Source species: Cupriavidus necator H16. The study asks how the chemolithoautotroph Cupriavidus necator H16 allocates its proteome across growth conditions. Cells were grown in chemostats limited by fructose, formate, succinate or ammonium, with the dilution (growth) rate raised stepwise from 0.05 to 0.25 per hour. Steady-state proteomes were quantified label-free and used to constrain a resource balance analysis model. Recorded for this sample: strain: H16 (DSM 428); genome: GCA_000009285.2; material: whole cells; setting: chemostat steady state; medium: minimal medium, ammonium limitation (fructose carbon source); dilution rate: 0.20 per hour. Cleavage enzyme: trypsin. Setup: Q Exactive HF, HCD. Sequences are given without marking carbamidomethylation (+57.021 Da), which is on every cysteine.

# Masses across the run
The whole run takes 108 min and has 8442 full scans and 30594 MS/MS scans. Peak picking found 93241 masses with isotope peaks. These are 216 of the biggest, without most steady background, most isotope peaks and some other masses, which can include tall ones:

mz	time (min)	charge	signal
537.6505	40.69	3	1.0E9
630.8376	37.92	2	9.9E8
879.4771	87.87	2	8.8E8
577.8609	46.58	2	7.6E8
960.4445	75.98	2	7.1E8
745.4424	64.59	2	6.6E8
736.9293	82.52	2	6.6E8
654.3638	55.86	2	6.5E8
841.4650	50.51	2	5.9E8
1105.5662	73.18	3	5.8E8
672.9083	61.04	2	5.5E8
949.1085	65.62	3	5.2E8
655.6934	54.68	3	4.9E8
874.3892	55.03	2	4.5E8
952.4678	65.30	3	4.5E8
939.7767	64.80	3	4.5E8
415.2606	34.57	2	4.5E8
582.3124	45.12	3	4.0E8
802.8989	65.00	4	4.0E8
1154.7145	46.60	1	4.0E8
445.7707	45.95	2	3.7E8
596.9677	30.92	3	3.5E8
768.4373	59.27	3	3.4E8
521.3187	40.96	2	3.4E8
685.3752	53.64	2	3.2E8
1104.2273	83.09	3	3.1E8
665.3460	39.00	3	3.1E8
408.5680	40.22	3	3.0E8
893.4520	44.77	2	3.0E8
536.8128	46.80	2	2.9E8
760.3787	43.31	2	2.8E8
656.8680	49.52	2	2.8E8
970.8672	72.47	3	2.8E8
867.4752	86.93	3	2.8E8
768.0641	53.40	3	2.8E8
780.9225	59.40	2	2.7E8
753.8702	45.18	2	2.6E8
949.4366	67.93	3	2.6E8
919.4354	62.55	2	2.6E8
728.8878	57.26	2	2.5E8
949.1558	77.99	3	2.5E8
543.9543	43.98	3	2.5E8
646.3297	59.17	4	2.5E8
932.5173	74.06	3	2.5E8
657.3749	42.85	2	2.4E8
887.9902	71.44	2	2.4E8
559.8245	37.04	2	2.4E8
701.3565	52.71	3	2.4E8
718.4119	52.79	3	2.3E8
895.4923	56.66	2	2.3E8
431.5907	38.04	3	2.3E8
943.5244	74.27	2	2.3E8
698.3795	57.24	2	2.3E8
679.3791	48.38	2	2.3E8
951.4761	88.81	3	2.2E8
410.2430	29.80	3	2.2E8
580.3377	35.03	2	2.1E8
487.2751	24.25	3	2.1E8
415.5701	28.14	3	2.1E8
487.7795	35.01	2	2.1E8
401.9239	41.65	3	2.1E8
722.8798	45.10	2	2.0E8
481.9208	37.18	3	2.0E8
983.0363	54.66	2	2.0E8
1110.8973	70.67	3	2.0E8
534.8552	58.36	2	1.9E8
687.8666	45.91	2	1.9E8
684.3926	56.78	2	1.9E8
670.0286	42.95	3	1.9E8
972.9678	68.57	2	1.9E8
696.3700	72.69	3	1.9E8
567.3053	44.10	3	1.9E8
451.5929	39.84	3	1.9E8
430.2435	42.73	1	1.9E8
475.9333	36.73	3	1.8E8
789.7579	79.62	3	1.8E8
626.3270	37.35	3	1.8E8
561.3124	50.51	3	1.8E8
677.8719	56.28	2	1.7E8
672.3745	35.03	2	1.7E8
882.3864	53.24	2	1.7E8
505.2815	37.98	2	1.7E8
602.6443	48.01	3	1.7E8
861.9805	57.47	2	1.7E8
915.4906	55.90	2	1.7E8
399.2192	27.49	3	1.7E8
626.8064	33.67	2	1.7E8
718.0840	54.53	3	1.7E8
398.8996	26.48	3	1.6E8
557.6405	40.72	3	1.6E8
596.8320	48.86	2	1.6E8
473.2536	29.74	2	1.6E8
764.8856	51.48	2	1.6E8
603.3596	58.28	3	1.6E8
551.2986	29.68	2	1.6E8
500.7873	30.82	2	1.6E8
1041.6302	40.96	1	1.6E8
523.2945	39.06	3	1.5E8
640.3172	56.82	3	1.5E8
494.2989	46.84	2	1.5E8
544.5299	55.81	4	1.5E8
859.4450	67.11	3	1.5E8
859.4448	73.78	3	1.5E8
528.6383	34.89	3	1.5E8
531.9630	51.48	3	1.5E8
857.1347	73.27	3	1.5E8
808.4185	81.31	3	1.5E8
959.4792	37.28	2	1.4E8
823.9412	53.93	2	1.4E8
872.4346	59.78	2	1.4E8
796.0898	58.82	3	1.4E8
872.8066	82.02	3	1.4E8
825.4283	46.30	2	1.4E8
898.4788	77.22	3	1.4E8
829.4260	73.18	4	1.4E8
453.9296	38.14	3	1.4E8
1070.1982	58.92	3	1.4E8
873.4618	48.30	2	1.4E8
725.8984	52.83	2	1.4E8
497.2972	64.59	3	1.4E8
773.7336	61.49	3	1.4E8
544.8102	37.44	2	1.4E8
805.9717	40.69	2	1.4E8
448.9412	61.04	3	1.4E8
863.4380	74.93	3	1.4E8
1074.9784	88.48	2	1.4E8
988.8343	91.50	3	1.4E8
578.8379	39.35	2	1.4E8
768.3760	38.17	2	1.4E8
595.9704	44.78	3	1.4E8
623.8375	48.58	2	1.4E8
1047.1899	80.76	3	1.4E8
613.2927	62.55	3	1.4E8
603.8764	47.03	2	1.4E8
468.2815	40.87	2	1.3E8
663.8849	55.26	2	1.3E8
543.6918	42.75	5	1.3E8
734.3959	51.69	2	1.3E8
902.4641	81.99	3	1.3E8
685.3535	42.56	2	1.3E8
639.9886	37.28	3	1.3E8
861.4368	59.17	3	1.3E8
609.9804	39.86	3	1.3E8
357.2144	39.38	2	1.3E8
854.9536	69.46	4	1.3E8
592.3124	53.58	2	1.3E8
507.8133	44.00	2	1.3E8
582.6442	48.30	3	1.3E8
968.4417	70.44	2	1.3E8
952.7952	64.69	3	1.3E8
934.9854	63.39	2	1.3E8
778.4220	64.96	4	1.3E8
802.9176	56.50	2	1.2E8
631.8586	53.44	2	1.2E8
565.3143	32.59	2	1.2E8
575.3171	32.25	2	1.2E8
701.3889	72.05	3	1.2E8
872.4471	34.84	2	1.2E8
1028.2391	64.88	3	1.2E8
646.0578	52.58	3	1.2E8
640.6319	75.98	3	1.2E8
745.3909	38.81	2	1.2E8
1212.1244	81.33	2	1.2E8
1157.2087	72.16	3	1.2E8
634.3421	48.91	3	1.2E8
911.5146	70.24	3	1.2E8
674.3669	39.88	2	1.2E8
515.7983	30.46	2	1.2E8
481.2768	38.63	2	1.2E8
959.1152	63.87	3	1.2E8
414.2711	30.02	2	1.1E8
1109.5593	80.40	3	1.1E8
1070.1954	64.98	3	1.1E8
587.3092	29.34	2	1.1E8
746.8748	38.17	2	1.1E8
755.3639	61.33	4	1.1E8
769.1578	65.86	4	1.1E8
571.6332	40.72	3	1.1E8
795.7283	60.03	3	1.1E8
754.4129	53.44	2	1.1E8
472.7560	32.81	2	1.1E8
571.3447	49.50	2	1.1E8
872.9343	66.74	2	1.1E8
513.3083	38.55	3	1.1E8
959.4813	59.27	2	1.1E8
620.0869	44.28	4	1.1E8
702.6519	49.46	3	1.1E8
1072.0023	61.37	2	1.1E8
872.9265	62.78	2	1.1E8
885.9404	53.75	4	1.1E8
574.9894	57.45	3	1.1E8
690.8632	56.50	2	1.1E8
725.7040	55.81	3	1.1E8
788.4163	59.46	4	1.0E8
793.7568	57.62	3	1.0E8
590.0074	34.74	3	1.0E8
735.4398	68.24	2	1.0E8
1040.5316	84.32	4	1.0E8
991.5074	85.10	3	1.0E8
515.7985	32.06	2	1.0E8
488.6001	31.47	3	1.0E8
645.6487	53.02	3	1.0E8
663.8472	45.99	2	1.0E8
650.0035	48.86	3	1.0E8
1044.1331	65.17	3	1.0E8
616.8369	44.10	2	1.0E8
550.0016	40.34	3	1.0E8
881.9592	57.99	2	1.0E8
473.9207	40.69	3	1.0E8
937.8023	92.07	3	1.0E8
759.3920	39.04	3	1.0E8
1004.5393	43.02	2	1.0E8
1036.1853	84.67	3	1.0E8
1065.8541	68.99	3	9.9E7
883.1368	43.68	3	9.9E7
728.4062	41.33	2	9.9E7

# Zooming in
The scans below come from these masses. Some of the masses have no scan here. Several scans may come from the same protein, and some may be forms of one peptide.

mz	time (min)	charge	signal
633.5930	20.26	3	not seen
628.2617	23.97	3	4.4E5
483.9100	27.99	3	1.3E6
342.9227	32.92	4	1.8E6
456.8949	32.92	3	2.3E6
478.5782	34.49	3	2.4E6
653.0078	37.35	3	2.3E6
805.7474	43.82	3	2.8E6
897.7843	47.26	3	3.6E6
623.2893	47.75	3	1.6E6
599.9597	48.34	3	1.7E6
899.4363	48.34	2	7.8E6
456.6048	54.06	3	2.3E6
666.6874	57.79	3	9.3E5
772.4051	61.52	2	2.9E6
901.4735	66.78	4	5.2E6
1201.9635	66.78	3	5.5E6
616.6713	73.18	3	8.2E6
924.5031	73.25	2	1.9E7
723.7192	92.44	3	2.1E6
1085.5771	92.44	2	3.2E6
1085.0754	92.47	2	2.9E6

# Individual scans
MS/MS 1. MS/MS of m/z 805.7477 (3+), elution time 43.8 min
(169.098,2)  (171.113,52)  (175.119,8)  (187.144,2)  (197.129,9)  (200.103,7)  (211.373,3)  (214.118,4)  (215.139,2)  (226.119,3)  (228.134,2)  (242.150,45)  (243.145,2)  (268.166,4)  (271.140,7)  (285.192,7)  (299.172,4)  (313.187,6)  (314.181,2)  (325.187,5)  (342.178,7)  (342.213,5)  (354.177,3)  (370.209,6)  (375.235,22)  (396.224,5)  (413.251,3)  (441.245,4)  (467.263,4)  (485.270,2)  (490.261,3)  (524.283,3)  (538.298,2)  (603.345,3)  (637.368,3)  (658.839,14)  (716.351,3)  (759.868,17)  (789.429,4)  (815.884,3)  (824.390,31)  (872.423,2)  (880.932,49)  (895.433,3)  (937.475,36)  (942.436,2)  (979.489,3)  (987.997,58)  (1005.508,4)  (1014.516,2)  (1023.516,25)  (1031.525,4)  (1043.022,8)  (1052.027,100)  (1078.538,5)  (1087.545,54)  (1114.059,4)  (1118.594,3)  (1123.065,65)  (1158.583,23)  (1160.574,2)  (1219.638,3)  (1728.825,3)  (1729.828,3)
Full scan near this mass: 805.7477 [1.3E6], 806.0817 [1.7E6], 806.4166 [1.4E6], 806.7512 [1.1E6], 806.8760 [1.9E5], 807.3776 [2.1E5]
Peak annotations: 175.119 [y1 +R]; 375.235 [y3 +TV]; 490.261 [y4 +D]; 603.345 [y5 +I]; 789.429 [y6 +W]; 1031.525 [y9 +GGQ]; 1160.574 [y10 +E]; 658.839 [y11²⁺ +R]; 716.351 [y12²⁺ +D]; 759.868 [y13²⁺ +S]; 824.390 [y14²⁺ +E]; 880.932 [y15²⁺ +I]; 937.475 [y16²⁺ +L]; 987.997 [y17²⁺ +T]; 1023.516 [y18²⁺ +A]; 1052.027 [y19²⁺ +G]; 1087.545 [y20²⁺ +A]; 1123.065 [y21²⁺ +A]; 1158.583 [y22²⁺ +A]; 171.113 [b2 +VA]; 242.150 [b3 +A]; 313.187 [b4 +A]; 370.209 [b5 +G]; 441.245 [b6 +A]; 815.884 [y14-NH3²⁺]; 872.423 [y15-NH3²⁺]; 979.489 [y17-NH3²⁺]; 1043.022 [y19-H2O²⁺]; 1078.538 [y20-H2O²⁺]; 1114.059 [y21-H2O²⁺]; 524.283 [b7-H2O]; 637.368 [b8-H2O]; 285.192 [a4]; 342.213 [a5]; 413.251 [a6]; 187.144 [internal-TL-CO]; 197.129 [internal-TL-H2O]; 200.103 [internal-AAG]; 214.118 [internal-AAA]; 215.139 [internal-TL]; 271.140 [internal-AAAG]
ID: VAAAGATLIESDREGGQWIDTVR
P(correct): 99%

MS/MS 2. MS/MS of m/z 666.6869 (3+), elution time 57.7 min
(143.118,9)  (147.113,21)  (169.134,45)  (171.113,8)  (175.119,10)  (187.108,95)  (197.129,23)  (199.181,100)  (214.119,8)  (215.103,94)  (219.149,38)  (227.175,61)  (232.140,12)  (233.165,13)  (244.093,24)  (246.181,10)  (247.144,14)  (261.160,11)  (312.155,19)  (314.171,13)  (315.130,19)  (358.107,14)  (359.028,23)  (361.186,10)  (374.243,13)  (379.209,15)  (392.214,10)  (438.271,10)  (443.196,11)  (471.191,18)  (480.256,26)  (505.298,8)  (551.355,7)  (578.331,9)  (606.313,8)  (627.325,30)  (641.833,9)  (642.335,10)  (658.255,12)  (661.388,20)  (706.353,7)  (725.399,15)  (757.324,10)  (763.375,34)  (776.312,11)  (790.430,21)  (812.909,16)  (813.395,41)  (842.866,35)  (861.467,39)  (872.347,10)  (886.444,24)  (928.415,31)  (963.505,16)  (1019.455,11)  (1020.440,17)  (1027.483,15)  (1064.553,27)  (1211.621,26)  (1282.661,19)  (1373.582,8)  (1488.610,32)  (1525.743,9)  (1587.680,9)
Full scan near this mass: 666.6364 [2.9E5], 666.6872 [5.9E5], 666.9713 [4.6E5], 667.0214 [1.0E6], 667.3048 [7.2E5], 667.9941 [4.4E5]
Peak annotations: 147.113 [y1 +K]; 246.181 [y2 +V]; 197.129 [y3²⁺ +F]; 578.331 [y5 +AN]; 725.399 [y6 +F]; 963.505 [y8 +TH]; 1064.553 [y9 +T]; 1211.621 [y10 +F]; 606.313 [y10²⁺]; 1282.661 [y11 +A]; 641.833 [y11²⁺]; 706.353 [y12²⁺ +E]; 1525.743 [y13 +N]; 763.375 [y13²⁺]; 812.909 [y14²⁺ +V]; 886.444 [y15²⁺ +F]; 227.175 [b2 +IL]; 374.243 [b3 +F]; 199.181 [a2]; 315.130 [internal-NEA]; 361.186 [internal-FVN]; 642.335 [y11²⁺ M+1]
ID: ILFVNEAFTTHFANFVK
P(correct): 99%

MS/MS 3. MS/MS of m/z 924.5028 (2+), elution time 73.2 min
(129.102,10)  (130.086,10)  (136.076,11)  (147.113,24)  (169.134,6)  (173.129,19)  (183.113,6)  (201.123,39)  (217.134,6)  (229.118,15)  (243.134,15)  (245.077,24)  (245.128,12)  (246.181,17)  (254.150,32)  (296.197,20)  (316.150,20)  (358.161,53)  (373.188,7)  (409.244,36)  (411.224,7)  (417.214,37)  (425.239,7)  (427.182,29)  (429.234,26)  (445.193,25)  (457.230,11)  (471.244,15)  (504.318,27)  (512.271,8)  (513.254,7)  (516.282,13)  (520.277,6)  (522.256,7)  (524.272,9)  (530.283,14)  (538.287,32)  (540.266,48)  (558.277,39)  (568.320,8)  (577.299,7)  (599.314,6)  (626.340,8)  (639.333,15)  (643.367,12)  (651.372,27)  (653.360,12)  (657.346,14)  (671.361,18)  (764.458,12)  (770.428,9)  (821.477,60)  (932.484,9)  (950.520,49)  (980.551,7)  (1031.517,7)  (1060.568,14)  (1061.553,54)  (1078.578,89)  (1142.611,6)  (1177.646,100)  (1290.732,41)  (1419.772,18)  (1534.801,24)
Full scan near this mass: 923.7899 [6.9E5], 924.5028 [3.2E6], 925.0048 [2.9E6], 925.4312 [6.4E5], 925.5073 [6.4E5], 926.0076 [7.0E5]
Peak annotations: 147.113 [y1 +K]; 246.181 [y2 +V]; 409.244 [y3 +Y]; 538.287 [y4 +E]; 651.372 [y5 +L]; 764.458 [y6 +L]; 821.477 [y7 +G]; 950.520 [y8 +E]; 1078.578 [y9 +Q]; 1177.646 [y10 +V]; 1290.732 [y11 +L]; 1419.772 [y12 +E]; 1534.801 [y13 +D]; 201.123 [b2 +LS]; 429.234 [b4 +LD]; 558.277 [b5 +E]; 671.361 [b6 +L]; 770.428 [b7 +V]; 129.102 [y1-H2O]; 130.086 [y1-NH3]; 520.277 [y4-H2O]; 1060.568 [y9-H2O]; 1061.553 [y9-NH3]; 183.113 [b2-H2O]; 296.197 [b3-H2O]; 411.224 [b4-H2O]; 540.266 [b5-H2O]; 173.129 [a2]; 530.283 [a5]; 643.367 [a6]; 229.118 [internal-LD]; 243.134 [internal-EL]; 245.077 [internal-DE]; 316.150 [internal-SLD]; 358.161 [internal-LDE]; 445.193 [internal-SLDE]; 457.230 [internal-DELV]; 471.244 [internal-LDEL]; 136.076 [imm Y]
ID: LSLDELVQEGLLEYVK
P(correct): 99%

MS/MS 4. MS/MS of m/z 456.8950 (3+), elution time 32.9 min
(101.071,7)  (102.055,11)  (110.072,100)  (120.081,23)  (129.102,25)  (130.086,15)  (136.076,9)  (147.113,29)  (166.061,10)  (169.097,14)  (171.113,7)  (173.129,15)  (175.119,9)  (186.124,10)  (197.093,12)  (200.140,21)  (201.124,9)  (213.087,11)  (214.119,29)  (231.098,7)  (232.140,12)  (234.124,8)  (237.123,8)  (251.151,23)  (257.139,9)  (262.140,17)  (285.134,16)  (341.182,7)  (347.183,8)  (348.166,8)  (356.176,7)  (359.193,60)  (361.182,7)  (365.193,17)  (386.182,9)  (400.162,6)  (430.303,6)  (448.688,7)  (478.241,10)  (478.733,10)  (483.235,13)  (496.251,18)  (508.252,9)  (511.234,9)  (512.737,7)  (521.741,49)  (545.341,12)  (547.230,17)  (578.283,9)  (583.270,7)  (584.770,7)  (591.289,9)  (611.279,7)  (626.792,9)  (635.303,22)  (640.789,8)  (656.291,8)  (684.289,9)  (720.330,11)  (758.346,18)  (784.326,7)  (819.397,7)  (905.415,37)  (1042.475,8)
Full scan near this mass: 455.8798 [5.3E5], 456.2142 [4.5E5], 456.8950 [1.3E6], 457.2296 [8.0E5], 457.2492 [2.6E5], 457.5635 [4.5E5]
Peak annotations: 147.113 [y1 +K]; 262.140 [y2 +D]; 359.193 [y3 +P]; 496.251 [y4 +H]; 611.279 [y5 +D]; 758.346 [y6 +F]; 905.415 [y7 +F]; 1042.475 [y8 +H]; 521.741 [y8²⁺]; 578.283 [y9²⁺ +L]; 635.303 [y10²⁺ +N]; 214.119 [b2 +VN]; 129.102 [y1-H2O]; 130.086 [y1-NH3]; 341.182 [y3-H2O]; 478.241 [y4-H2O]; 512.737 [y8-H2O²⁺]; 626.792 [y10-NH3²⁺]; 197.093 [b2-NH3]; 186.124 [a2]; 213.087 [internal-PD]; 251.151 [internal-LH]; 257.139 [internal-HF-CO]; 285.134 [internal-HF]; 365.193 [internal-NLH]; 400.162 [internal-FDH]; 547.230 [internal-HFFD]; 110.072 [imm H]; 120.081 [imm F]
ID: VNLHFFDHPDK
P(correct): 99%
Another precursor seems to contribute: PTFHVEM(+15.99)FEGR [z=3] - 175.119 [y1]; 232.140 [y2]; 361.182 [y3]; 483.235 [b4]; 508.252 [y4]; 784.326 [y6]

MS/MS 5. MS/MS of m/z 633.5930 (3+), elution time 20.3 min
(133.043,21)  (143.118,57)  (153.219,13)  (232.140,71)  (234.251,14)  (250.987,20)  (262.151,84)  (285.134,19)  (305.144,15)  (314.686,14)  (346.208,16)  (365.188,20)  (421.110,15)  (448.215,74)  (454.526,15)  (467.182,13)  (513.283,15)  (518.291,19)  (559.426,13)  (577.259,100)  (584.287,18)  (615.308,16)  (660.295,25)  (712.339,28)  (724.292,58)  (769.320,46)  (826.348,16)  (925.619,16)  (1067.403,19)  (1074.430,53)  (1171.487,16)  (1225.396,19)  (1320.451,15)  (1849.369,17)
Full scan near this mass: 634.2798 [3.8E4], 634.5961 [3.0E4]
Peak annotations: 232.140 [y2 +GR]; 448.215 [y4 +TD]; 577.259 [y5 +E]; 724.292 [y6 +M(+15.99)]; 584.287 [b5]; 712.339 [b7 +GA]; 1074.430 [b10 +CSD]; 660.295 [y6-CH4SO]; 143.118 [a2]; 285.134 [internal-FH]; 133.043 [imm C(cam)]
ID: AVFHEGACSDTM(+15.99)ETDGR
P(correct): 90%

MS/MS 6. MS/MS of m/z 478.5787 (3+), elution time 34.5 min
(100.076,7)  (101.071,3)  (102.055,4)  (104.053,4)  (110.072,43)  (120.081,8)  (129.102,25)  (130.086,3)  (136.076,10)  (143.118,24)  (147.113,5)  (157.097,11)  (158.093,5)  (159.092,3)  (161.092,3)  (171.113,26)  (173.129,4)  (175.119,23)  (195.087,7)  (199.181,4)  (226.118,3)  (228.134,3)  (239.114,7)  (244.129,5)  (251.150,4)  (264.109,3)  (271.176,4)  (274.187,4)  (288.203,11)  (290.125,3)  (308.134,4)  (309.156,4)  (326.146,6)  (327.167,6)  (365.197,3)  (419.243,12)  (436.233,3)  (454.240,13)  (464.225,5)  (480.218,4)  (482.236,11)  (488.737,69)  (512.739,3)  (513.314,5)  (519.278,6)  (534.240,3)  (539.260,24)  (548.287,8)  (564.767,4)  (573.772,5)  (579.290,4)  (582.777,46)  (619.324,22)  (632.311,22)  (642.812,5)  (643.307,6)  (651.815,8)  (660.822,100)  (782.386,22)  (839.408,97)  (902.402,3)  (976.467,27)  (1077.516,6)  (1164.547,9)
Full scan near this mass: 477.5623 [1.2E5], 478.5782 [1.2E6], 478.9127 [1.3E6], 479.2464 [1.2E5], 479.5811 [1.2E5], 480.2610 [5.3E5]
Peak annotations: 175.119 [y1 +R]; 288.203 [y2 +L]; 419.243 [y3 +M]; 548.287 [y4 +E]; 619.324 [y5 +A]; 782.386 [y6 +Y]; 839.408 [y7 +G]; 976.467 [y8 +H]; 488.737 [y8²⁺]; 1077.516 [y9 +T]; 539.260 [y9²⁺]; 1164.547 [y10 +S]; 582.777 [y10²⁺]; 632.311 [y11²⁺ +V]; 660.822 [y12²⁺ +G]; 171.113 [b2 +LG]; 573.772 [b11²⁺]; 158.093 [y1-NH3]; 271.176 [y2-NH3]; 651.815 [y12-H2O²⁺]; 143.118 [a2]; 129.102 [internal-GV-CO]; 157.097 [internal-GV]; 195.087 [internal-HG]; 226.118 [internal-GVS-H2O]; 239.114 [internal-TH]; 244.129 [internal-GVS]; 308.134 [internal-STH-H2O]; 326.146 [internal-STH]; 102.055 [imm E]; 104.053 [imm M]; 110.072 [imm H]; 136.076 [imm Y]
ID: LGVSTHGYAEMLR
P(correct): 99%

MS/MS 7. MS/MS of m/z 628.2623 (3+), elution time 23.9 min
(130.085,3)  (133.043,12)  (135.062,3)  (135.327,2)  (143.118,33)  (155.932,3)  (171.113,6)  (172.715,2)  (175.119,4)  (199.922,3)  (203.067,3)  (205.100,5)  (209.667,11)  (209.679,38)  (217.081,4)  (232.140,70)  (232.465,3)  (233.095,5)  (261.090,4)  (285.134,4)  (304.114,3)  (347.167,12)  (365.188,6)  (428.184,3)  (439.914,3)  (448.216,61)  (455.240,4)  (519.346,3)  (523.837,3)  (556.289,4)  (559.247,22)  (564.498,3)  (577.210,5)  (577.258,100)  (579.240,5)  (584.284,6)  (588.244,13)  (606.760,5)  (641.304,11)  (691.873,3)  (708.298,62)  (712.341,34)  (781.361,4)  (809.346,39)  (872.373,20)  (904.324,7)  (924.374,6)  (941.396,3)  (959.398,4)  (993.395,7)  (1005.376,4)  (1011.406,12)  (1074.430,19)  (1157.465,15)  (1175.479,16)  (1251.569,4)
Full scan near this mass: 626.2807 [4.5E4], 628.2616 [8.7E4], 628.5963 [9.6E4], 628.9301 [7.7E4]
Compared with scan 5, the neutral mass is about 15.99 Da lighter. The peaks in common include that scan's b5, b7, b10, y2, y4 and y5. Shifted by that mass: that scan's y6 to 708.298.
Peak annotations: 175.119 [y1 +R]; 232.140 [y2 +G]; 347.167 [y3 +D]; 448.216 [y4 +T]; 577.258 [y5 +E]; 708.298 [y6 +M]; 809.346 [y7 +T]; 924.374 [y8 +D]; 1011.406 [y9 +S]; 171.113 [b2 +AV]; 455.240 [b4 +FH]; 584.284 [b5 +E]; 641.304 [b6 +G]; 712.341 [b7 +A]; 872.373 [b8 +C]; 959.398 [b9 +S]; 1074.430 [b10 +D]; 1175.479 [b11 +T]; 588.244 [b11²⁺]; 559.247 [y5-H2O]; 993.395 [y9-H2O]; 941.396 [b9-H2O]; 1157.465 [b11-H2O]; 579.240 [b11-H2O²⁺]; 143.118 [a2]; 556.289 [a5]; 203.067 [internal-SD]; 205.100 [internal-TM-CO]; 217.081 [internal-DT]; 233.095 [internal-TM]; 261.090 [internal-ME]; 285.134 [internal-FH]; 304.114 [internal-SDT]; 133.043 [imm C(cam)]
ID: AVFHEGACSDTMETDGR
P(correct): 99%

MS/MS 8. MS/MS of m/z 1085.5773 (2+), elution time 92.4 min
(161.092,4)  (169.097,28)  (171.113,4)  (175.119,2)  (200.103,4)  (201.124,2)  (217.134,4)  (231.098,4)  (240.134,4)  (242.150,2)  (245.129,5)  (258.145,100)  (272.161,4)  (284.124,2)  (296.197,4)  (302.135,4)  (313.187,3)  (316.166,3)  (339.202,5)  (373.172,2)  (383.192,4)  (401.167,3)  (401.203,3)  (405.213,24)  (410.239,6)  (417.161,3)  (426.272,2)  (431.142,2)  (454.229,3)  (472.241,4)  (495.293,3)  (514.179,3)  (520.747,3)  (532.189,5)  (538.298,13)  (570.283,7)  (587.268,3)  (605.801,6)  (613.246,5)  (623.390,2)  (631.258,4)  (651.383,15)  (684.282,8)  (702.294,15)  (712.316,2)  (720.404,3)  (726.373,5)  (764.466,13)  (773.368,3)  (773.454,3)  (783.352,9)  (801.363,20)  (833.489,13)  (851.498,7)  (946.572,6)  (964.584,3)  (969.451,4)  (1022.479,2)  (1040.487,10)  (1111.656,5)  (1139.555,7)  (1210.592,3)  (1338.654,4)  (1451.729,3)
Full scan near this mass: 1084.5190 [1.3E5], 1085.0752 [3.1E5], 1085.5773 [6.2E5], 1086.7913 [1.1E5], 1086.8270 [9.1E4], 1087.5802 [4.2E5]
Peak annotations: 161.092 [y2 +AA]; 258.145 [y3 +P]; 405.213 [y4 +F]; 171.113 [b2 +AV]; 272.161 [b3 +T]; 401.203 [b4 +E]; 472.241 [b5 +A]; 587.268 [b6 +D]; 702.294 [b7 +D]; 801.363 [b8 +V]; 969.451 [b10 +PA]; 1040.487 [b11 +A]; 1139.555 [b12 +V]; 1210.592 [b13 +A]; 1338.654 [b14 +Q]; 1451.729 [b15 +L]; 240.134 [y3-H2O]; 1111.656 [y11-H2O]; 383.192 [b4-H2O]; 454.229 [b5-H2O]; 684.282 [b7-H2O]; 783.352 [b8-H2O]; 1022.479 [b11-H2O]; 773.368 [a8]; 169.097 [internal-PA]; 200.103 [internal-AQ]; 201.124 [internal-VT]; 217.134 [internal-FP-CO]; 231.098 [internal-TE]; 242.150 [internal-QL]; 245.129 [internal-FP]; 284.124 [internal-TEA-H2O]; 302.135 [internal-TEA]; 313.187 [internal-AQL]; 316.166 [internal-FPA]; 339.202 [internal-VPAA]; 401.167 [internal-ADDV]; 410.239 [internal-PAAVA]; 417.161 [internal-TEAD]; 426.272 [internal-AQLI]; 431.142 [internal-EADD]; 538.298 [internal-PAAVAQ]
ID: AVTEADDVPAAVAQLISLFPAA at M+1
P(correct): 99%

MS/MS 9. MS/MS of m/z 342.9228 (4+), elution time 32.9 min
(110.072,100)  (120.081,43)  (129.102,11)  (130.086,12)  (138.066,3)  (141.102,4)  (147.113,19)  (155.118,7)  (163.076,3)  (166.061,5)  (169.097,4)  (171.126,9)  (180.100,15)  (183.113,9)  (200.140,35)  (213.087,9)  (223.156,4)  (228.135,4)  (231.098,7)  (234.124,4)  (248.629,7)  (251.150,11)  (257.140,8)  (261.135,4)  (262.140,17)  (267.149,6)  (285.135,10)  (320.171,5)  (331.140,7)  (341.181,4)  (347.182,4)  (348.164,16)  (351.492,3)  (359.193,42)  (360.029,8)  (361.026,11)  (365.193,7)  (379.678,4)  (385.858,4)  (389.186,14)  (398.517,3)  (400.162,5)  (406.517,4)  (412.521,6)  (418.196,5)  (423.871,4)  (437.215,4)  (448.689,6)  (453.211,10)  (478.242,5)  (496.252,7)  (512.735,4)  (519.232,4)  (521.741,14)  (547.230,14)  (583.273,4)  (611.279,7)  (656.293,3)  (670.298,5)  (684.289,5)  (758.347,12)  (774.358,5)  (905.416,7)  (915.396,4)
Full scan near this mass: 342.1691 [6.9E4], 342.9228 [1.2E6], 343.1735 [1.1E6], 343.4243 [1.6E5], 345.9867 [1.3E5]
Same neutral mass as scan 4, at another charge and at about the same time. The peaks in common include that scan's y1, y2, y3, y4, y5, y6, y7 and y8²⁺.
Peak annotations: 147.113 [y1 +K]; 262.140 [y2 +D]; 359.193 [y3 +P]; 180.100 [y3²⁺]; 496.252 [y4 +H]; 248.629 [y4²⁺]; 611.279 [y5 +D]; 758.347 [y6 +F]; 379.678 [y6²⁺]; 905.416 [y7 +F]; 453.211 [y7²⁺]; 521.741 [y8²⁺ +H]; 348.164 [y8³⁺]; 385.858 [y9³⁺ +L]; 423.871 [y10³⁺ +N]; 437.215 [b7²⁺]; 129.102 [y1-H2O]; 130.086 [y1-NH3]; 341.181 [y3-H2O]; 478.242 [y4-H2O]; 512.735 [y8-H2O²⁺]; 200.140 [internal-NL-CO]; 213.087 [internal-PD]; 223.156 [internal-LH-CO]; 228.135 [internal-NL]; 251.150 [internal-LH]; 257.140 [internal-HF-CO]; 285.135 [internal-HF]; 365.193 [internal-NLH]; 400.162 [internal-FDH]; 547.230 [internal-HFFD]; 110.072 [imm H]; 120.081 [imm F]
ID: VNLHFFDHPDK
P(correct): 99%

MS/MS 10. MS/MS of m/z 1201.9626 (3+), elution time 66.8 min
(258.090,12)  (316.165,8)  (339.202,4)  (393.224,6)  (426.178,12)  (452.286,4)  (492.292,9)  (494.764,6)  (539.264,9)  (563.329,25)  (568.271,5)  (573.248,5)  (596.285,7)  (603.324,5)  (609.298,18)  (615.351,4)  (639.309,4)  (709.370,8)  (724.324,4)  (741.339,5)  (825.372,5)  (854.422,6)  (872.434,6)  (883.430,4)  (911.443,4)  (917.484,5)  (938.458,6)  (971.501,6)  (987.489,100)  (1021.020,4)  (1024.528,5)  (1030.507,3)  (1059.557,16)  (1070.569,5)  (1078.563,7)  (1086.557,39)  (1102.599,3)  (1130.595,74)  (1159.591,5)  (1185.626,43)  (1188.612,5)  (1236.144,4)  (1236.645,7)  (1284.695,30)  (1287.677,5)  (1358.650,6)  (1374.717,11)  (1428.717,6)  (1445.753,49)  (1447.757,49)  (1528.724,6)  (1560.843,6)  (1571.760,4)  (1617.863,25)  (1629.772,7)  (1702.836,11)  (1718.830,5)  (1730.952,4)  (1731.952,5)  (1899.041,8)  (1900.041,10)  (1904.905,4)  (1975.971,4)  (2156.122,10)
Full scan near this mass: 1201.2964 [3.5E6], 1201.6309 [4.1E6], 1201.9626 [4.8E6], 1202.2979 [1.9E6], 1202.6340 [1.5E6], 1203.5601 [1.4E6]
Peak annotations: 603.324 [y4]; 987.489 [y8]; 1086.557 [y9 +V]; 1185.626 [y10 +V]; 1284.695 [y11 +V]; 1447.757 [y12 +Y]; 1560.843 [y13 +L]; 1617.863 [y14 +G]; 1730.952 [y15 +L]; 1899.041 [y17 +PA]; 2156.122 [y19 +PC]; 1078.563 [y19²⁺]; 1236.144 [y22²⁺ +PFA]; 393.224 [b4]; 492.292 [b5 +V]; 563.329 [b6 +A]; 917.484 [b9 +PEQ]; 494.764 [b10²⁺ +A]; 1059.557 [b11 +A]; 1130.595 [b12 +A]; 1374.717 [b14 +PF]; 1445.753 [b15 +A]; 1702.836 [b17 +PC]; 1021.020 [b21²⁺]; 872.434 [y7-H2O]; 971.501 [b10-NH3]; 1428.717 [b15-NH3]; 1102.599 [a12]; 258.090 [internal-PC]; 316.165 [internal-APF]; 339.202 [internal-PALG]; 426.178 [internal-APCP]; 452.286 [internal-PALGL]; 539.264 [internal-PCPAL]; 568.271 [internal-PEQAAA]; 573.248 [internal-PFAPC]; 596.285 [internal-PCPALG]; 615.351 [internal-PALGLY]; 1236.645 [y22²⁺ M+1]; 1731.952 [y15 M+1]; 1900.041 [y17 M+1]
ID: HAALVAPEQAAAPFAPCPALGLYVVVPSAEWIER at M+3
P(correct): 99%

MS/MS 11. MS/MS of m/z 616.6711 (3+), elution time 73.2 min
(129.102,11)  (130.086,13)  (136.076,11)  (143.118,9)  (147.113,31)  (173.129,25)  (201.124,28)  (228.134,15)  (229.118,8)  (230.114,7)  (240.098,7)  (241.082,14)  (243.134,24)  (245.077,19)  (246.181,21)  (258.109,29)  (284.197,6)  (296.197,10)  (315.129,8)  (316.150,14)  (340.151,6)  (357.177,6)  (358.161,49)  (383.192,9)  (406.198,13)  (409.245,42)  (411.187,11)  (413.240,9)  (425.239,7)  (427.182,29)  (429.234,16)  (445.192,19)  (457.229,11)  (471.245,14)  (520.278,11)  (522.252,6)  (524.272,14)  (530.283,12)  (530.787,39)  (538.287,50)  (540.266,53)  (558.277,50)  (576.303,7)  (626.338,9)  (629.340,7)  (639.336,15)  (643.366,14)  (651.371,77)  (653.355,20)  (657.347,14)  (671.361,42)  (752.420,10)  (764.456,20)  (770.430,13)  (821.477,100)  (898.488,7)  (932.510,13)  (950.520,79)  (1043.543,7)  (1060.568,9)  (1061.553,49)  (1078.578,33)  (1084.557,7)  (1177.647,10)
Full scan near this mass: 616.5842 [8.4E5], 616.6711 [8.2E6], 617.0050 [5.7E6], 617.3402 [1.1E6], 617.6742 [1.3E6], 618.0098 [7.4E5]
The same neutral mass as scan 3, at another charge and at about the same time. Recurring here: that scan's y3, y4, y5, y6, y7, y8, y9 and y10.
Peak annotations: 147.113 [y1 +K]; 246.181 [y2 +V]; 409.245 [y3 +Y]; 538.287 [y4 +E]; 651.371 [y5 +L]; 764.456 [y6 +L]; 821.477 [y7 +G]; 950.520 [y8 +E]; 1078.578 [y9 +Q]; 1177.647 [y10 +V]; 201.124 [b2 +LS]; 429.234 [b4 +LD]; 558.277 [b5 +E]; 671.361 [b6 +L]; 770.430 [b7 +V]; 898.488 [b8 +Q]; 1084.557 [b10 +EG]; 129.102 [y1-H2O]; 130.086 [y1-NH3]; 520.278 [y4-H2O]; 932.510 [y8-H2O]; 1060.568 [y9-H2O]; 1061.553 [y9-NH3]; 530.787 [y9-H2O²⁺]; 296.197 [b3-H2O]; 540.266 [b5-H2O]; 653.355 [b6-H2O]; 752.420 [b7-H2O]; 173.129 [a2]; 530.283 [a5]; 643.366 [a6]; 228.134 [internal-VQ]; 229.118 [internal-LD]; 230.114 [internal-QE-CO]; 240.098 [internal-QE-H2O]; 243.134 [internal-EL]; 245.077 [internal-DE]; 258.109 [internal-QE]; 284.197 [internal-GLL]; 315.129 [internal-QEG]; 316.150 [internal-SLD]; 340.151 [internal-LDE-H2O]; 357.177 [internal-VQE]; 358.161 [internal-LDE]; 406.198 [internal-LEY]; 413.240 [internal-EGLL]; 445.192 [internal-SLDE]; 457.229 [internal-DELV]; 471.245 [internal-LDEL]; 136.076 [imm Y]
ID: LSLDELVQEGLLEYVK
P(correct): 99%

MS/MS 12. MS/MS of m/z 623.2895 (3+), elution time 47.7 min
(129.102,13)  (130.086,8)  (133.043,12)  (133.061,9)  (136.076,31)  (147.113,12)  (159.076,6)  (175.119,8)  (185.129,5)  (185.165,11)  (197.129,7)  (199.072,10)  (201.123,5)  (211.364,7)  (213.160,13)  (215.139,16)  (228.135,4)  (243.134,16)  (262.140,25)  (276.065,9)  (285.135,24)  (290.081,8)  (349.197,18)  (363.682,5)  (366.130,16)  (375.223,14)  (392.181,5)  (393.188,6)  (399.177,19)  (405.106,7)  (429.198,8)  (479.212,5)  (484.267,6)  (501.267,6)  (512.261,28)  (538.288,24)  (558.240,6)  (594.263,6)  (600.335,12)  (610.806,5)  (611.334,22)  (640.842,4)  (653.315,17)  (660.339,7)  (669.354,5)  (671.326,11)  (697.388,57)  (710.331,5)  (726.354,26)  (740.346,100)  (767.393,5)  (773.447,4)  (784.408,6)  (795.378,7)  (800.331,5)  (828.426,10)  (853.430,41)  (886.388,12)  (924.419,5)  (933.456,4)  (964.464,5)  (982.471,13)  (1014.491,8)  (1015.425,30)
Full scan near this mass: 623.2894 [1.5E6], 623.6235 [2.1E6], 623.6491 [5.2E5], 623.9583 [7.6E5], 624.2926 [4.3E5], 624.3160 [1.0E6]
Peak annotations: 147.113 [y1 +K]; 262.140 [y2 +D]; 375.223 [y3 +L]; 538.288 [y4 +Y]; 653.315 [y5 +D]; 740.346 [y6 +S]; 853.430 [y7 +I]; 982.471 [y8 +E]; 285.135 [b2 +FH]; 399.177 [b3 +N]; 512.261 [b4 +L]; 611.334 [b5 +V]; 726.354 [b6 +D]; 363.682 [b6²⁺]; 886.388 [b7 +C]; 1015.425 [b8 +E]; 129.102 [y1-H2O]; 130.086 [y1-NH3]; 964.464 [y8-H2O]; 484.267 [a4]; 185.165 [internal-LV-CO]; 201.123 [internal-IS]; 213.160 [internal-LV]; 215.139 [internal-EI-CO]; 228.135 [internal-NL]; 243.134 [internal-EI]; 276.065 [internal-DC]; 290.081 [internal-CE]; 366.130 [internal-SDY]; 392.181 [internal-DYL]; 405.106 [internal-DCE]; 479.212 [internal-ISDY]; 133.043 [imm C(cam)]; 136.076 [imm Y]
ID: FHNLVDCEISDYLDK
P(correct): 99%

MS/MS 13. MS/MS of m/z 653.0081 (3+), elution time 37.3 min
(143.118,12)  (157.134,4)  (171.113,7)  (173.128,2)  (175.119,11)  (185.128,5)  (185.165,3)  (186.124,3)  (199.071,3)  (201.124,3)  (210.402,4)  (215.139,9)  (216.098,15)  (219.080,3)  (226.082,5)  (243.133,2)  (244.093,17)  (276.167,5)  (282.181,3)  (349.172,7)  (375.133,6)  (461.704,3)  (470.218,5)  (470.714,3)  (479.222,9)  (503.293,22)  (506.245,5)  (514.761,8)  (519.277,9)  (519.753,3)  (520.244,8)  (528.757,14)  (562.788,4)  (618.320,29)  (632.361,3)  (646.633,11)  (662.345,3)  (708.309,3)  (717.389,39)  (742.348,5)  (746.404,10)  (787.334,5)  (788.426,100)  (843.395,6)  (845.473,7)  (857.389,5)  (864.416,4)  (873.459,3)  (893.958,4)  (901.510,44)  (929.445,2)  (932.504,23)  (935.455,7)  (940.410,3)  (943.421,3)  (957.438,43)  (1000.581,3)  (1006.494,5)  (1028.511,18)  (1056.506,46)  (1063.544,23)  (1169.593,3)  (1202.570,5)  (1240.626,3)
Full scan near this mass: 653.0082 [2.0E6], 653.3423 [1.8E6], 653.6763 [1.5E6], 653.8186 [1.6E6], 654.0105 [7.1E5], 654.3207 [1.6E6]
Peak annotations: 175.119 [y1 +R]; 276.167 [y2 +T]; 503.293 [y4 +NL]; 618.320 [y5 +D]; 717.389 [y6 +V]; 788.426 [y7 +A]; 901.510 [y8 +I]; 1000.581 [y9 +V]; 893.958 [y16²⁺]; 171.113 [b2 +GL]; 742.348 [b7]; 843.395 [b8 +T]; 957.438 [b9 +N]; 479.222 [b9²⁺]; 1056.506 [b10 +V]; 528.757 [b10²⁺]; 1169.593 [b11 +I]; 1240.626 [b12 +A]; 186.124 [y3-H2O²⁺]; 940.410 [b9-NH3]; 470.218 [b9-H2O²⁺]; 470.714 [b9-NH3²⁺]; 519.753 [b10-H2O²⁺]; 520.244 [b10-NH3²⁺]; 143.118 [a2]; 929.445 [a9]; 1028.511 [a10]; 157.134 [internal-IA-CO]; 185.128 [internal-IA]; 215.139 [internal-LT]; 216.098 [internal-TN]
ID: GLNDRGETNVIAVDNLTR
P(correct): 99%
Another precursor seems to contribute: NEMSVNIGISDK [z=2] - 244.093 [b2]; 349.172 [y3]; 375.133 [b3]; 519.277 [y5]; 632.361 [y6]; 746.404 [y7]; 845.473 [y8]; 932.504 [y9]; 1063.544 [y10]

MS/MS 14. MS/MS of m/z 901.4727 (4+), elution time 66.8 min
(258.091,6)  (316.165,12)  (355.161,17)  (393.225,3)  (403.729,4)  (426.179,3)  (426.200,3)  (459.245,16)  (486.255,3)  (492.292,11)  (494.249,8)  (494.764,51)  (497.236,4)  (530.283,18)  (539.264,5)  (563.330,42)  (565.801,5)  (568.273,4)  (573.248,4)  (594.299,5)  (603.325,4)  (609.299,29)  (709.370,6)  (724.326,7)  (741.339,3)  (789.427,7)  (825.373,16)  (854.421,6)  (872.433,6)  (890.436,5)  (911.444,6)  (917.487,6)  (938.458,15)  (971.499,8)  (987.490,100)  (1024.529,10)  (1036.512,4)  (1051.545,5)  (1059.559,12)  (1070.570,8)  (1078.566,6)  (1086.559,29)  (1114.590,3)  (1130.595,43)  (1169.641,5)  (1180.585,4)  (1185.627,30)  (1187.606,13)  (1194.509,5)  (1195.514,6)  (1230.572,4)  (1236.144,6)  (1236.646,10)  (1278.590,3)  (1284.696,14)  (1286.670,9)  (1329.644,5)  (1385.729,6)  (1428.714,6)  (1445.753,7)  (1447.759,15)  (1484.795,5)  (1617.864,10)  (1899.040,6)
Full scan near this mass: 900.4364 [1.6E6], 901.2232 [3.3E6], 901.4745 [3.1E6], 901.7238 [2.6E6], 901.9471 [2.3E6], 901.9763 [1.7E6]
Peak annotations: 603.325 [y4]; 890.436 [y7 +SAE]; 987.490 [y8 +P]; 494.249 [y8²⁺]; 1086.559 [y9 +V]; 1185.627 [y10 +V]; 1284.696 [y11 +V]; 1447.759 [y12 +Y]; 1617.864 [y14 +GL]; 1899.040 [y17 +PAL]; 1078.566 [y19²⁺ +PC]; 1236.144 [y22²⁺ +PFA]; 393.225 [b4]; 492.292 [b5 +V]; 563.330 [b6 +A]; 789.427 [b8 +PE]; 917.487 [b9 +Q]; 459.245 [b9²⁺]; 494.764 [b10²⁺ +A]; 1059.559 [b11 +A]; 530.283 [b11²⁺]; 1130.595 [b12 +A]; 565.801 [b12²⁺]; 1445.753 [b15 +PFA]; 872.433 [y7-H2O]; 971.499 [b10-NH3]; 486.255 [b10-NH3²⁺]; 258.091 [internal-PC]; 316.165 [internal-APF]; 355.161 [internal-PEQ]; 426.179 [internal-APCP]; 426.200 [internal-APEQ]; 497.236 [internal-PEQAA]; 539.264 [internal-PCPAL]; 568.273 [internal-PEQAAA]; 573.248 [internal-PFAPC]; 1236.646 [y22²⁺ M+1]
ID: HAALVAPEQAAAPFAPCPALGLYVVVPSAEWIER at M+2
P(correct): 99%

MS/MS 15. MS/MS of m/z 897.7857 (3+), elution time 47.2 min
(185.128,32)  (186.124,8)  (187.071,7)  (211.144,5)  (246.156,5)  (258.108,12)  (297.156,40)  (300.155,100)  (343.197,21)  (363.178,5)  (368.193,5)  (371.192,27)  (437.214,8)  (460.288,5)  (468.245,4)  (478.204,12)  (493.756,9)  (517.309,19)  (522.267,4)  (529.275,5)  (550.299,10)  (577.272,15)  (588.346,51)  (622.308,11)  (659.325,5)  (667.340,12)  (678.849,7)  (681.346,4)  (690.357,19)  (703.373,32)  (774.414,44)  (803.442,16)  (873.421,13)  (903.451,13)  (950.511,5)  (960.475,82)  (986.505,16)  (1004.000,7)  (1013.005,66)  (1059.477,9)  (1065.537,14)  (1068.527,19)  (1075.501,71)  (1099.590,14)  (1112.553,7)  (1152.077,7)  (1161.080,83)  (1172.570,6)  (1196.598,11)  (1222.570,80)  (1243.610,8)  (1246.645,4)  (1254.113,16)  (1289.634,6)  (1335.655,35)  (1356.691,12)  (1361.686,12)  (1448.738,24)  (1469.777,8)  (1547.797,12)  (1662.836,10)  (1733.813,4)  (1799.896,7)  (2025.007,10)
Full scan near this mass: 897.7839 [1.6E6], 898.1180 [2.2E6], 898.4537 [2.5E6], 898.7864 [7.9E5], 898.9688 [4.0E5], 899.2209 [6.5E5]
Peak annotations: 246.156 [y2 +AR]; 460.288 [y4 +TI]; 517.309 [y5 +G]; 588.346 [y6 +A]; 703.373 [y7 +D]; 774.414 [y8 +A]; 903.451 [y9 +E]; 960.475 [y10 +G]; 1075.501 [y11 +D]; 1222.570 [y12 +F]; 1335.655 [y13 +L]; 1448.738 [y14 +L]; 1547.797 [y15 +V]; 1662.836 [y16 +D]; 1799.896 [y17 +H]; 2025.007 [y20 +PGA]; 1013.005 [y20²⁺]; 1112.553 [y22²⁺ +AQ]; 1161.080 [y23²⁺ +P]; 1196.598 [y24²⁺ +A]; 1254.113 [y25²⁺ +D]; 1289.634 [y26²⁺ +A]; 185.128 [b2 +LA]; 300.155 [b3 +D]; 371.192 [b4 +A]; 468.245 [b5 +P]; 667.340 [b7 +AQ]; 1243.610 [b13]; 622.308 [b13²⁺]; 1356.691 [b14 +L]; 678.849 [b14²⁺]; 1469.777 [b15 +L]; 659.325 [y13-H2O²⁺]; 1004.000 [y20-H2O²⁺]; 1068.527 [y21-NH3²⁺]; 1152.077 [y23-H2O²⁺]; 343.197 [a4]; 187.071 [internal-AD]; 258.108 [internal-ADA]; 297.156 [internal-PAQ]; 363.178 [internal-PGAH]; 368.193 [internal-APAQ]; 478.204 [internal-PGAHD]; 522.267 [internal-PAQPGA]; 577.272 [internal-PGAHDV]
ID: LADAPAQPGAHDVLLFDGEADAGTIAR
P(correct): 99%

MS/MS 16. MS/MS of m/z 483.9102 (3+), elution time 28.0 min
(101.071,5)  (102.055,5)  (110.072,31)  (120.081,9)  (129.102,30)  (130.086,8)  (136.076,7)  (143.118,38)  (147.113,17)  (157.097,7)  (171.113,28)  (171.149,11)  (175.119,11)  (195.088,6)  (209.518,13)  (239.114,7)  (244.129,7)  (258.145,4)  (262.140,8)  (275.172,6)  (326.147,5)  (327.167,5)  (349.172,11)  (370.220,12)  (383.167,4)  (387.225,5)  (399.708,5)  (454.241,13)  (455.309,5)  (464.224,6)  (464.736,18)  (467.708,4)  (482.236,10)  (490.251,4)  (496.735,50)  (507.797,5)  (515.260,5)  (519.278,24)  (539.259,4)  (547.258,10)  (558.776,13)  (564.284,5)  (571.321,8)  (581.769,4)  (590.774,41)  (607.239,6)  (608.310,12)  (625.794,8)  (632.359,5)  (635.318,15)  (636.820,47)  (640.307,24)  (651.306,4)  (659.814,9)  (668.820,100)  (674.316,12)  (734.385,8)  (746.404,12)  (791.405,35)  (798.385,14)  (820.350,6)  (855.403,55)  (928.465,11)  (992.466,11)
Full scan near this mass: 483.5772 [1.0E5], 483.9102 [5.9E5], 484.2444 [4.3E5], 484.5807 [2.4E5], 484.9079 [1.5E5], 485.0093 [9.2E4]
Against scan 6, this peptide measures about 15.99 Da heavier. The peaks in common include scan 6's b2 and y1. Shifted by that mass, divided by the ion's charge: scan 6's b11²⁺ to 581.769, y4 to 564.284, y5 to 635.318, y6 to 798.385, y7 to 855.403.
Peak annotations: 175.119 [y1 +R]; 564.284 [y4 +EM(+15.99)L]; 635.318 [y5 +A]; 798.385 [y6 +Y]; 855.403 [y7 +G]; 992.466 [y8 +H]; 496.735 [y8²⁺]; 547.258 [y9²⁺ +T]; 590.774 [y10²⁺ +S]; 640.307 [y11²⁺ +V]; 668.820 [y12²⁺ +G]; 171.113 [b2 +LG]; 581.769 [b11²⁺]; 571.321 [y5-CH4SO]; 734.385 [y6-CH4SO]; 791.405 [y7-CH4SO]; 928.465 [y8-CH4SO]; 464.736 [y8-CH4SO²⁺]; 515.260 [y9-CH4SO²⁺]; 558.776 [y10-CH4SO²⁺]; 608.310 [y11-CH4SO²⁺]; 636.820 [y12-CH4SO²⁺]; 659.814 [y12-H2O²⁺]; 143.118 [a2]; 129.102 [internal-GV-CO]; 157.097 [internal-GV]; 195.088 [internal-HG]; 239.114 [internal-TH]; 244.129 [internal-GVS]; 326.147 [internal-STH]; 383.167 [internal-STHG]; 102.055 [imm E]; 110.072 [imm H]; 136.076 [imm Y]
ID: LGVSTHGYAEM(+15.99)LR
P(correct): 99%

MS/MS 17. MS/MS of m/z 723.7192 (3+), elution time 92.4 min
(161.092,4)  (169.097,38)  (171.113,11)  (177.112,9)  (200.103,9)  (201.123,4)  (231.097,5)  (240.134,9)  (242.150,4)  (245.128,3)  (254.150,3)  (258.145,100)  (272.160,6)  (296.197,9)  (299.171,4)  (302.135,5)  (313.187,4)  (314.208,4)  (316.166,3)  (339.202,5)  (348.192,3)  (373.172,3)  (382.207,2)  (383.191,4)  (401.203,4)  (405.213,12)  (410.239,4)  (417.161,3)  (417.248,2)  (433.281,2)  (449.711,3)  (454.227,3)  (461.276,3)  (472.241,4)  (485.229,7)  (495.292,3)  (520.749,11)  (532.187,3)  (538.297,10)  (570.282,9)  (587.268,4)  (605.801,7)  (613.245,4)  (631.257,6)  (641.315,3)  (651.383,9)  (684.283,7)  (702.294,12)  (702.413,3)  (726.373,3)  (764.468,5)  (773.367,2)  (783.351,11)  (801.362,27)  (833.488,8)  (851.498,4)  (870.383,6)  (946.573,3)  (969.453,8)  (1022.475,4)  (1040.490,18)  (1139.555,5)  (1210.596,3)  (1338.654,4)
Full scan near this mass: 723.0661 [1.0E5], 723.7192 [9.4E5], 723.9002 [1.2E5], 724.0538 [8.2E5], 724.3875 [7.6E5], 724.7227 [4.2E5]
Peak annotations: 161.092 [y2 +AA]; 258.145 [y3 +P]; 405.213 [y4 +F]; 171.113 [b2 +AV]; 272.160 [b3 +T]; 401.203 [b4 +E]; 472.241 [b5 +A]; 587.268 [b6 +D]; 702.294 [b7 +D]; 801.362 [b8 +V]; 969.453 [b10 +PA]; 1040.490 [b11 +A]; 1139.555 [b12 +V]; 1210.596 [b13 +A]; 1338.654 [b14 +Q]; 240.134 [y3-H2O]; 254.150 [b3-H2O]; 383.191 [b4-H2O]; 454.227 [b5-H2O]; 684.283 [b7-H2O]; 783.351 [b8-H2O]; 1022.475 [b11-H2O]; 773.367 [a8]; 169.097 [internal-PA]; 200.103 [internal-AQ]; 201.123 [internal-VT]; 231.097 [internal-TE]; 242.150 [internal-QL]; 245.128 [internal-FP]; 296.197 [internal-LIS-H2O]; 299.171 [internal-VAQ]; 302.135 [internal-TEA]; 313.187 [internal-AQL]; 314.208 [internal-LIS]; 316.166 [internal-FPA]; 339.202 [internal-VPAA]; 348.192 [internal-SLF]; 410.239 [internal-PAAVA]; 417.161 [internal-TEAD]; 461.276 [internal-ISLF]; 538.297 [internal-PAAVAQ]
ID: AVTEADDVPAAVAQLISLFPAA
P(correct): 99%

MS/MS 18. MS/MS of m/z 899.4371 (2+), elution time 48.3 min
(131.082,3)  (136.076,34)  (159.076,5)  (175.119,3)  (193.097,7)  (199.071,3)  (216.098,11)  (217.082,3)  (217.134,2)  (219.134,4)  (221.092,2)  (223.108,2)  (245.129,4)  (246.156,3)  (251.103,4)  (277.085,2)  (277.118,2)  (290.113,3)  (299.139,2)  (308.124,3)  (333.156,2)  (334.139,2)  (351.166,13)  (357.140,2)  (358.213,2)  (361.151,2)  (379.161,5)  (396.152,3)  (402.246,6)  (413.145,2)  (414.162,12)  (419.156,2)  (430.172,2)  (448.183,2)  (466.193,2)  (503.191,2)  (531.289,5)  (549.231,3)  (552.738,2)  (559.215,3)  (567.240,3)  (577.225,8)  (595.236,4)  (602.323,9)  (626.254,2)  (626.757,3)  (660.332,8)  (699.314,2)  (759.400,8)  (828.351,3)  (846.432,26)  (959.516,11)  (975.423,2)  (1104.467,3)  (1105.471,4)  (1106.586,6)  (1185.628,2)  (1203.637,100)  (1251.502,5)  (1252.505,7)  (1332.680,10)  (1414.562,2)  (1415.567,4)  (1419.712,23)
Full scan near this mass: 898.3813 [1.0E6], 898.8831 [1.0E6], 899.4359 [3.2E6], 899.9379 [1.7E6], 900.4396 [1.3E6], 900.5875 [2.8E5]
Peak annotations: 175.119 [y1 +R]; 246.156 [y2 +A]; 402.246 [y4 +GV]; 531.289 [y5 +E]; 660.332 [y6 +E]; 759.400 [y7 +V]; 846.432 [y8 +S]; 959.516 [y9 +L]; 1106.586 [y10 +F]; 1203.637 [y11 +P]; 602.323 [y11²⁺]; 1332.680 [y12 +E]; 1419.712 [y13 +S]; 159.076 [b2 +SA]; 216.098 [b3 +G]; 379.161 [b4 +Y]; 466.193 [b5 +S]; 595.236 [b6 +E]; 1185.628 [y11-H2O]; 361.151 [b4-H2O]; 448.183 [b5-H2O]; 577.225 [b6-H2O]; 131.082 [a2]; 351.166 [a4]; 567.240 [a6]; 193.097 [internal-GY-CO]; 199.071 [internal-SE-H2O]; 217.082 [internal-SE]; 217.134 [internal-PF-CO]; 221.092 [internal-GY]; 223.108 [internal-YS-CO]; 245.129 [internal-PF]; 251.103 [internal-YS]; 290.113 [internal-GYS-H2O]; 308.124 [internal-GYS]; 358.213 [internal-PFL]; 136.076 [imm Y]
ID: SAGYSEPFLSVEEGVAR
P(correct): 99%

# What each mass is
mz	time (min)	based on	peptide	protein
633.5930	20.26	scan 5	AVFHEGACSDTM(+15.99)ETDGR	hldD
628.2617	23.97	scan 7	AVFHEGACSDTMETDGR	hldD
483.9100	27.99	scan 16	LGVSTHGYAEM(+15.99)LR	thiE
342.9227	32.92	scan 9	VNLHFFDHPDK	hldD
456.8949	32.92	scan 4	VNLHFFDHPDK	hldD
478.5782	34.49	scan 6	LGVSTHGYAEMLR	thiE
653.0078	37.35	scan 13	GLNDRGETNVIAVDNLTR	hldD
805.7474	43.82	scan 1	VAAAGATLIESDREGGQWIDTVR	thiE
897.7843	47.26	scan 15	LADAPAQPGAHDVLLFDGEADAGTIAR	thiE
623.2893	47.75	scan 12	FHNLVDCEISDYLDK	hldD
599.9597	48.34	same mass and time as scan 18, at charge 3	SAGYSEPFLSVEEGVAR	hldD
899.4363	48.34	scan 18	SAGYSEPFLSVEEGVAR	hldD
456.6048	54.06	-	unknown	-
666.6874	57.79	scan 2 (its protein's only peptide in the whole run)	ILFVNEAFTTHFANFVK	Taurine catabolism dioxygenase (Q0K104) (rests on one peptide)
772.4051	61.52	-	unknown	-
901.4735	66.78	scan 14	HAALVAPEQAAAPFAPCPALGLYVVVPSAEWIER at M+2	thiE
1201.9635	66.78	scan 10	HAALVAPEQAAAPFAPCPALGLYVVVPSAEWIER at M+3	thiE
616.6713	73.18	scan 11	LSLDELVQEGLLEYVK	hldD
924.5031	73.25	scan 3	LSLDELVQEGLLEYVK	hldD
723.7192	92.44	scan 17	AVTEADDVPAAVAQLISLFPAA	thiE
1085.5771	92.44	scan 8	AVTEADDVPAAVAQLISLFPAA at M+1	thiE
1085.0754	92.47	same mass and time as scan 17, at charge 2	AVTEADDVPAAVAQLISLFPAA	thiE

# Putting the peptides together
- Scans 1, 6, 8, 10, 14, 15, 16 and 17: 5 peptides of Thiamine monophosphate synthase (thiE, Q0KF30). These scans cover residues 38-87, 152-185, 272-284 and 357-378 of its 378 residues.
- Scans 3, 4, 5, 7, 9, 11, 12, 13 and 18: 6 peptides of ADP-L-glycero-D-manno-heptose-6-epimerase (hldD, Q0KDH0). These scans cover residues 19-36, 40-54, 71-87, 224-234, 268-283 and 305-321 of its 331 residues.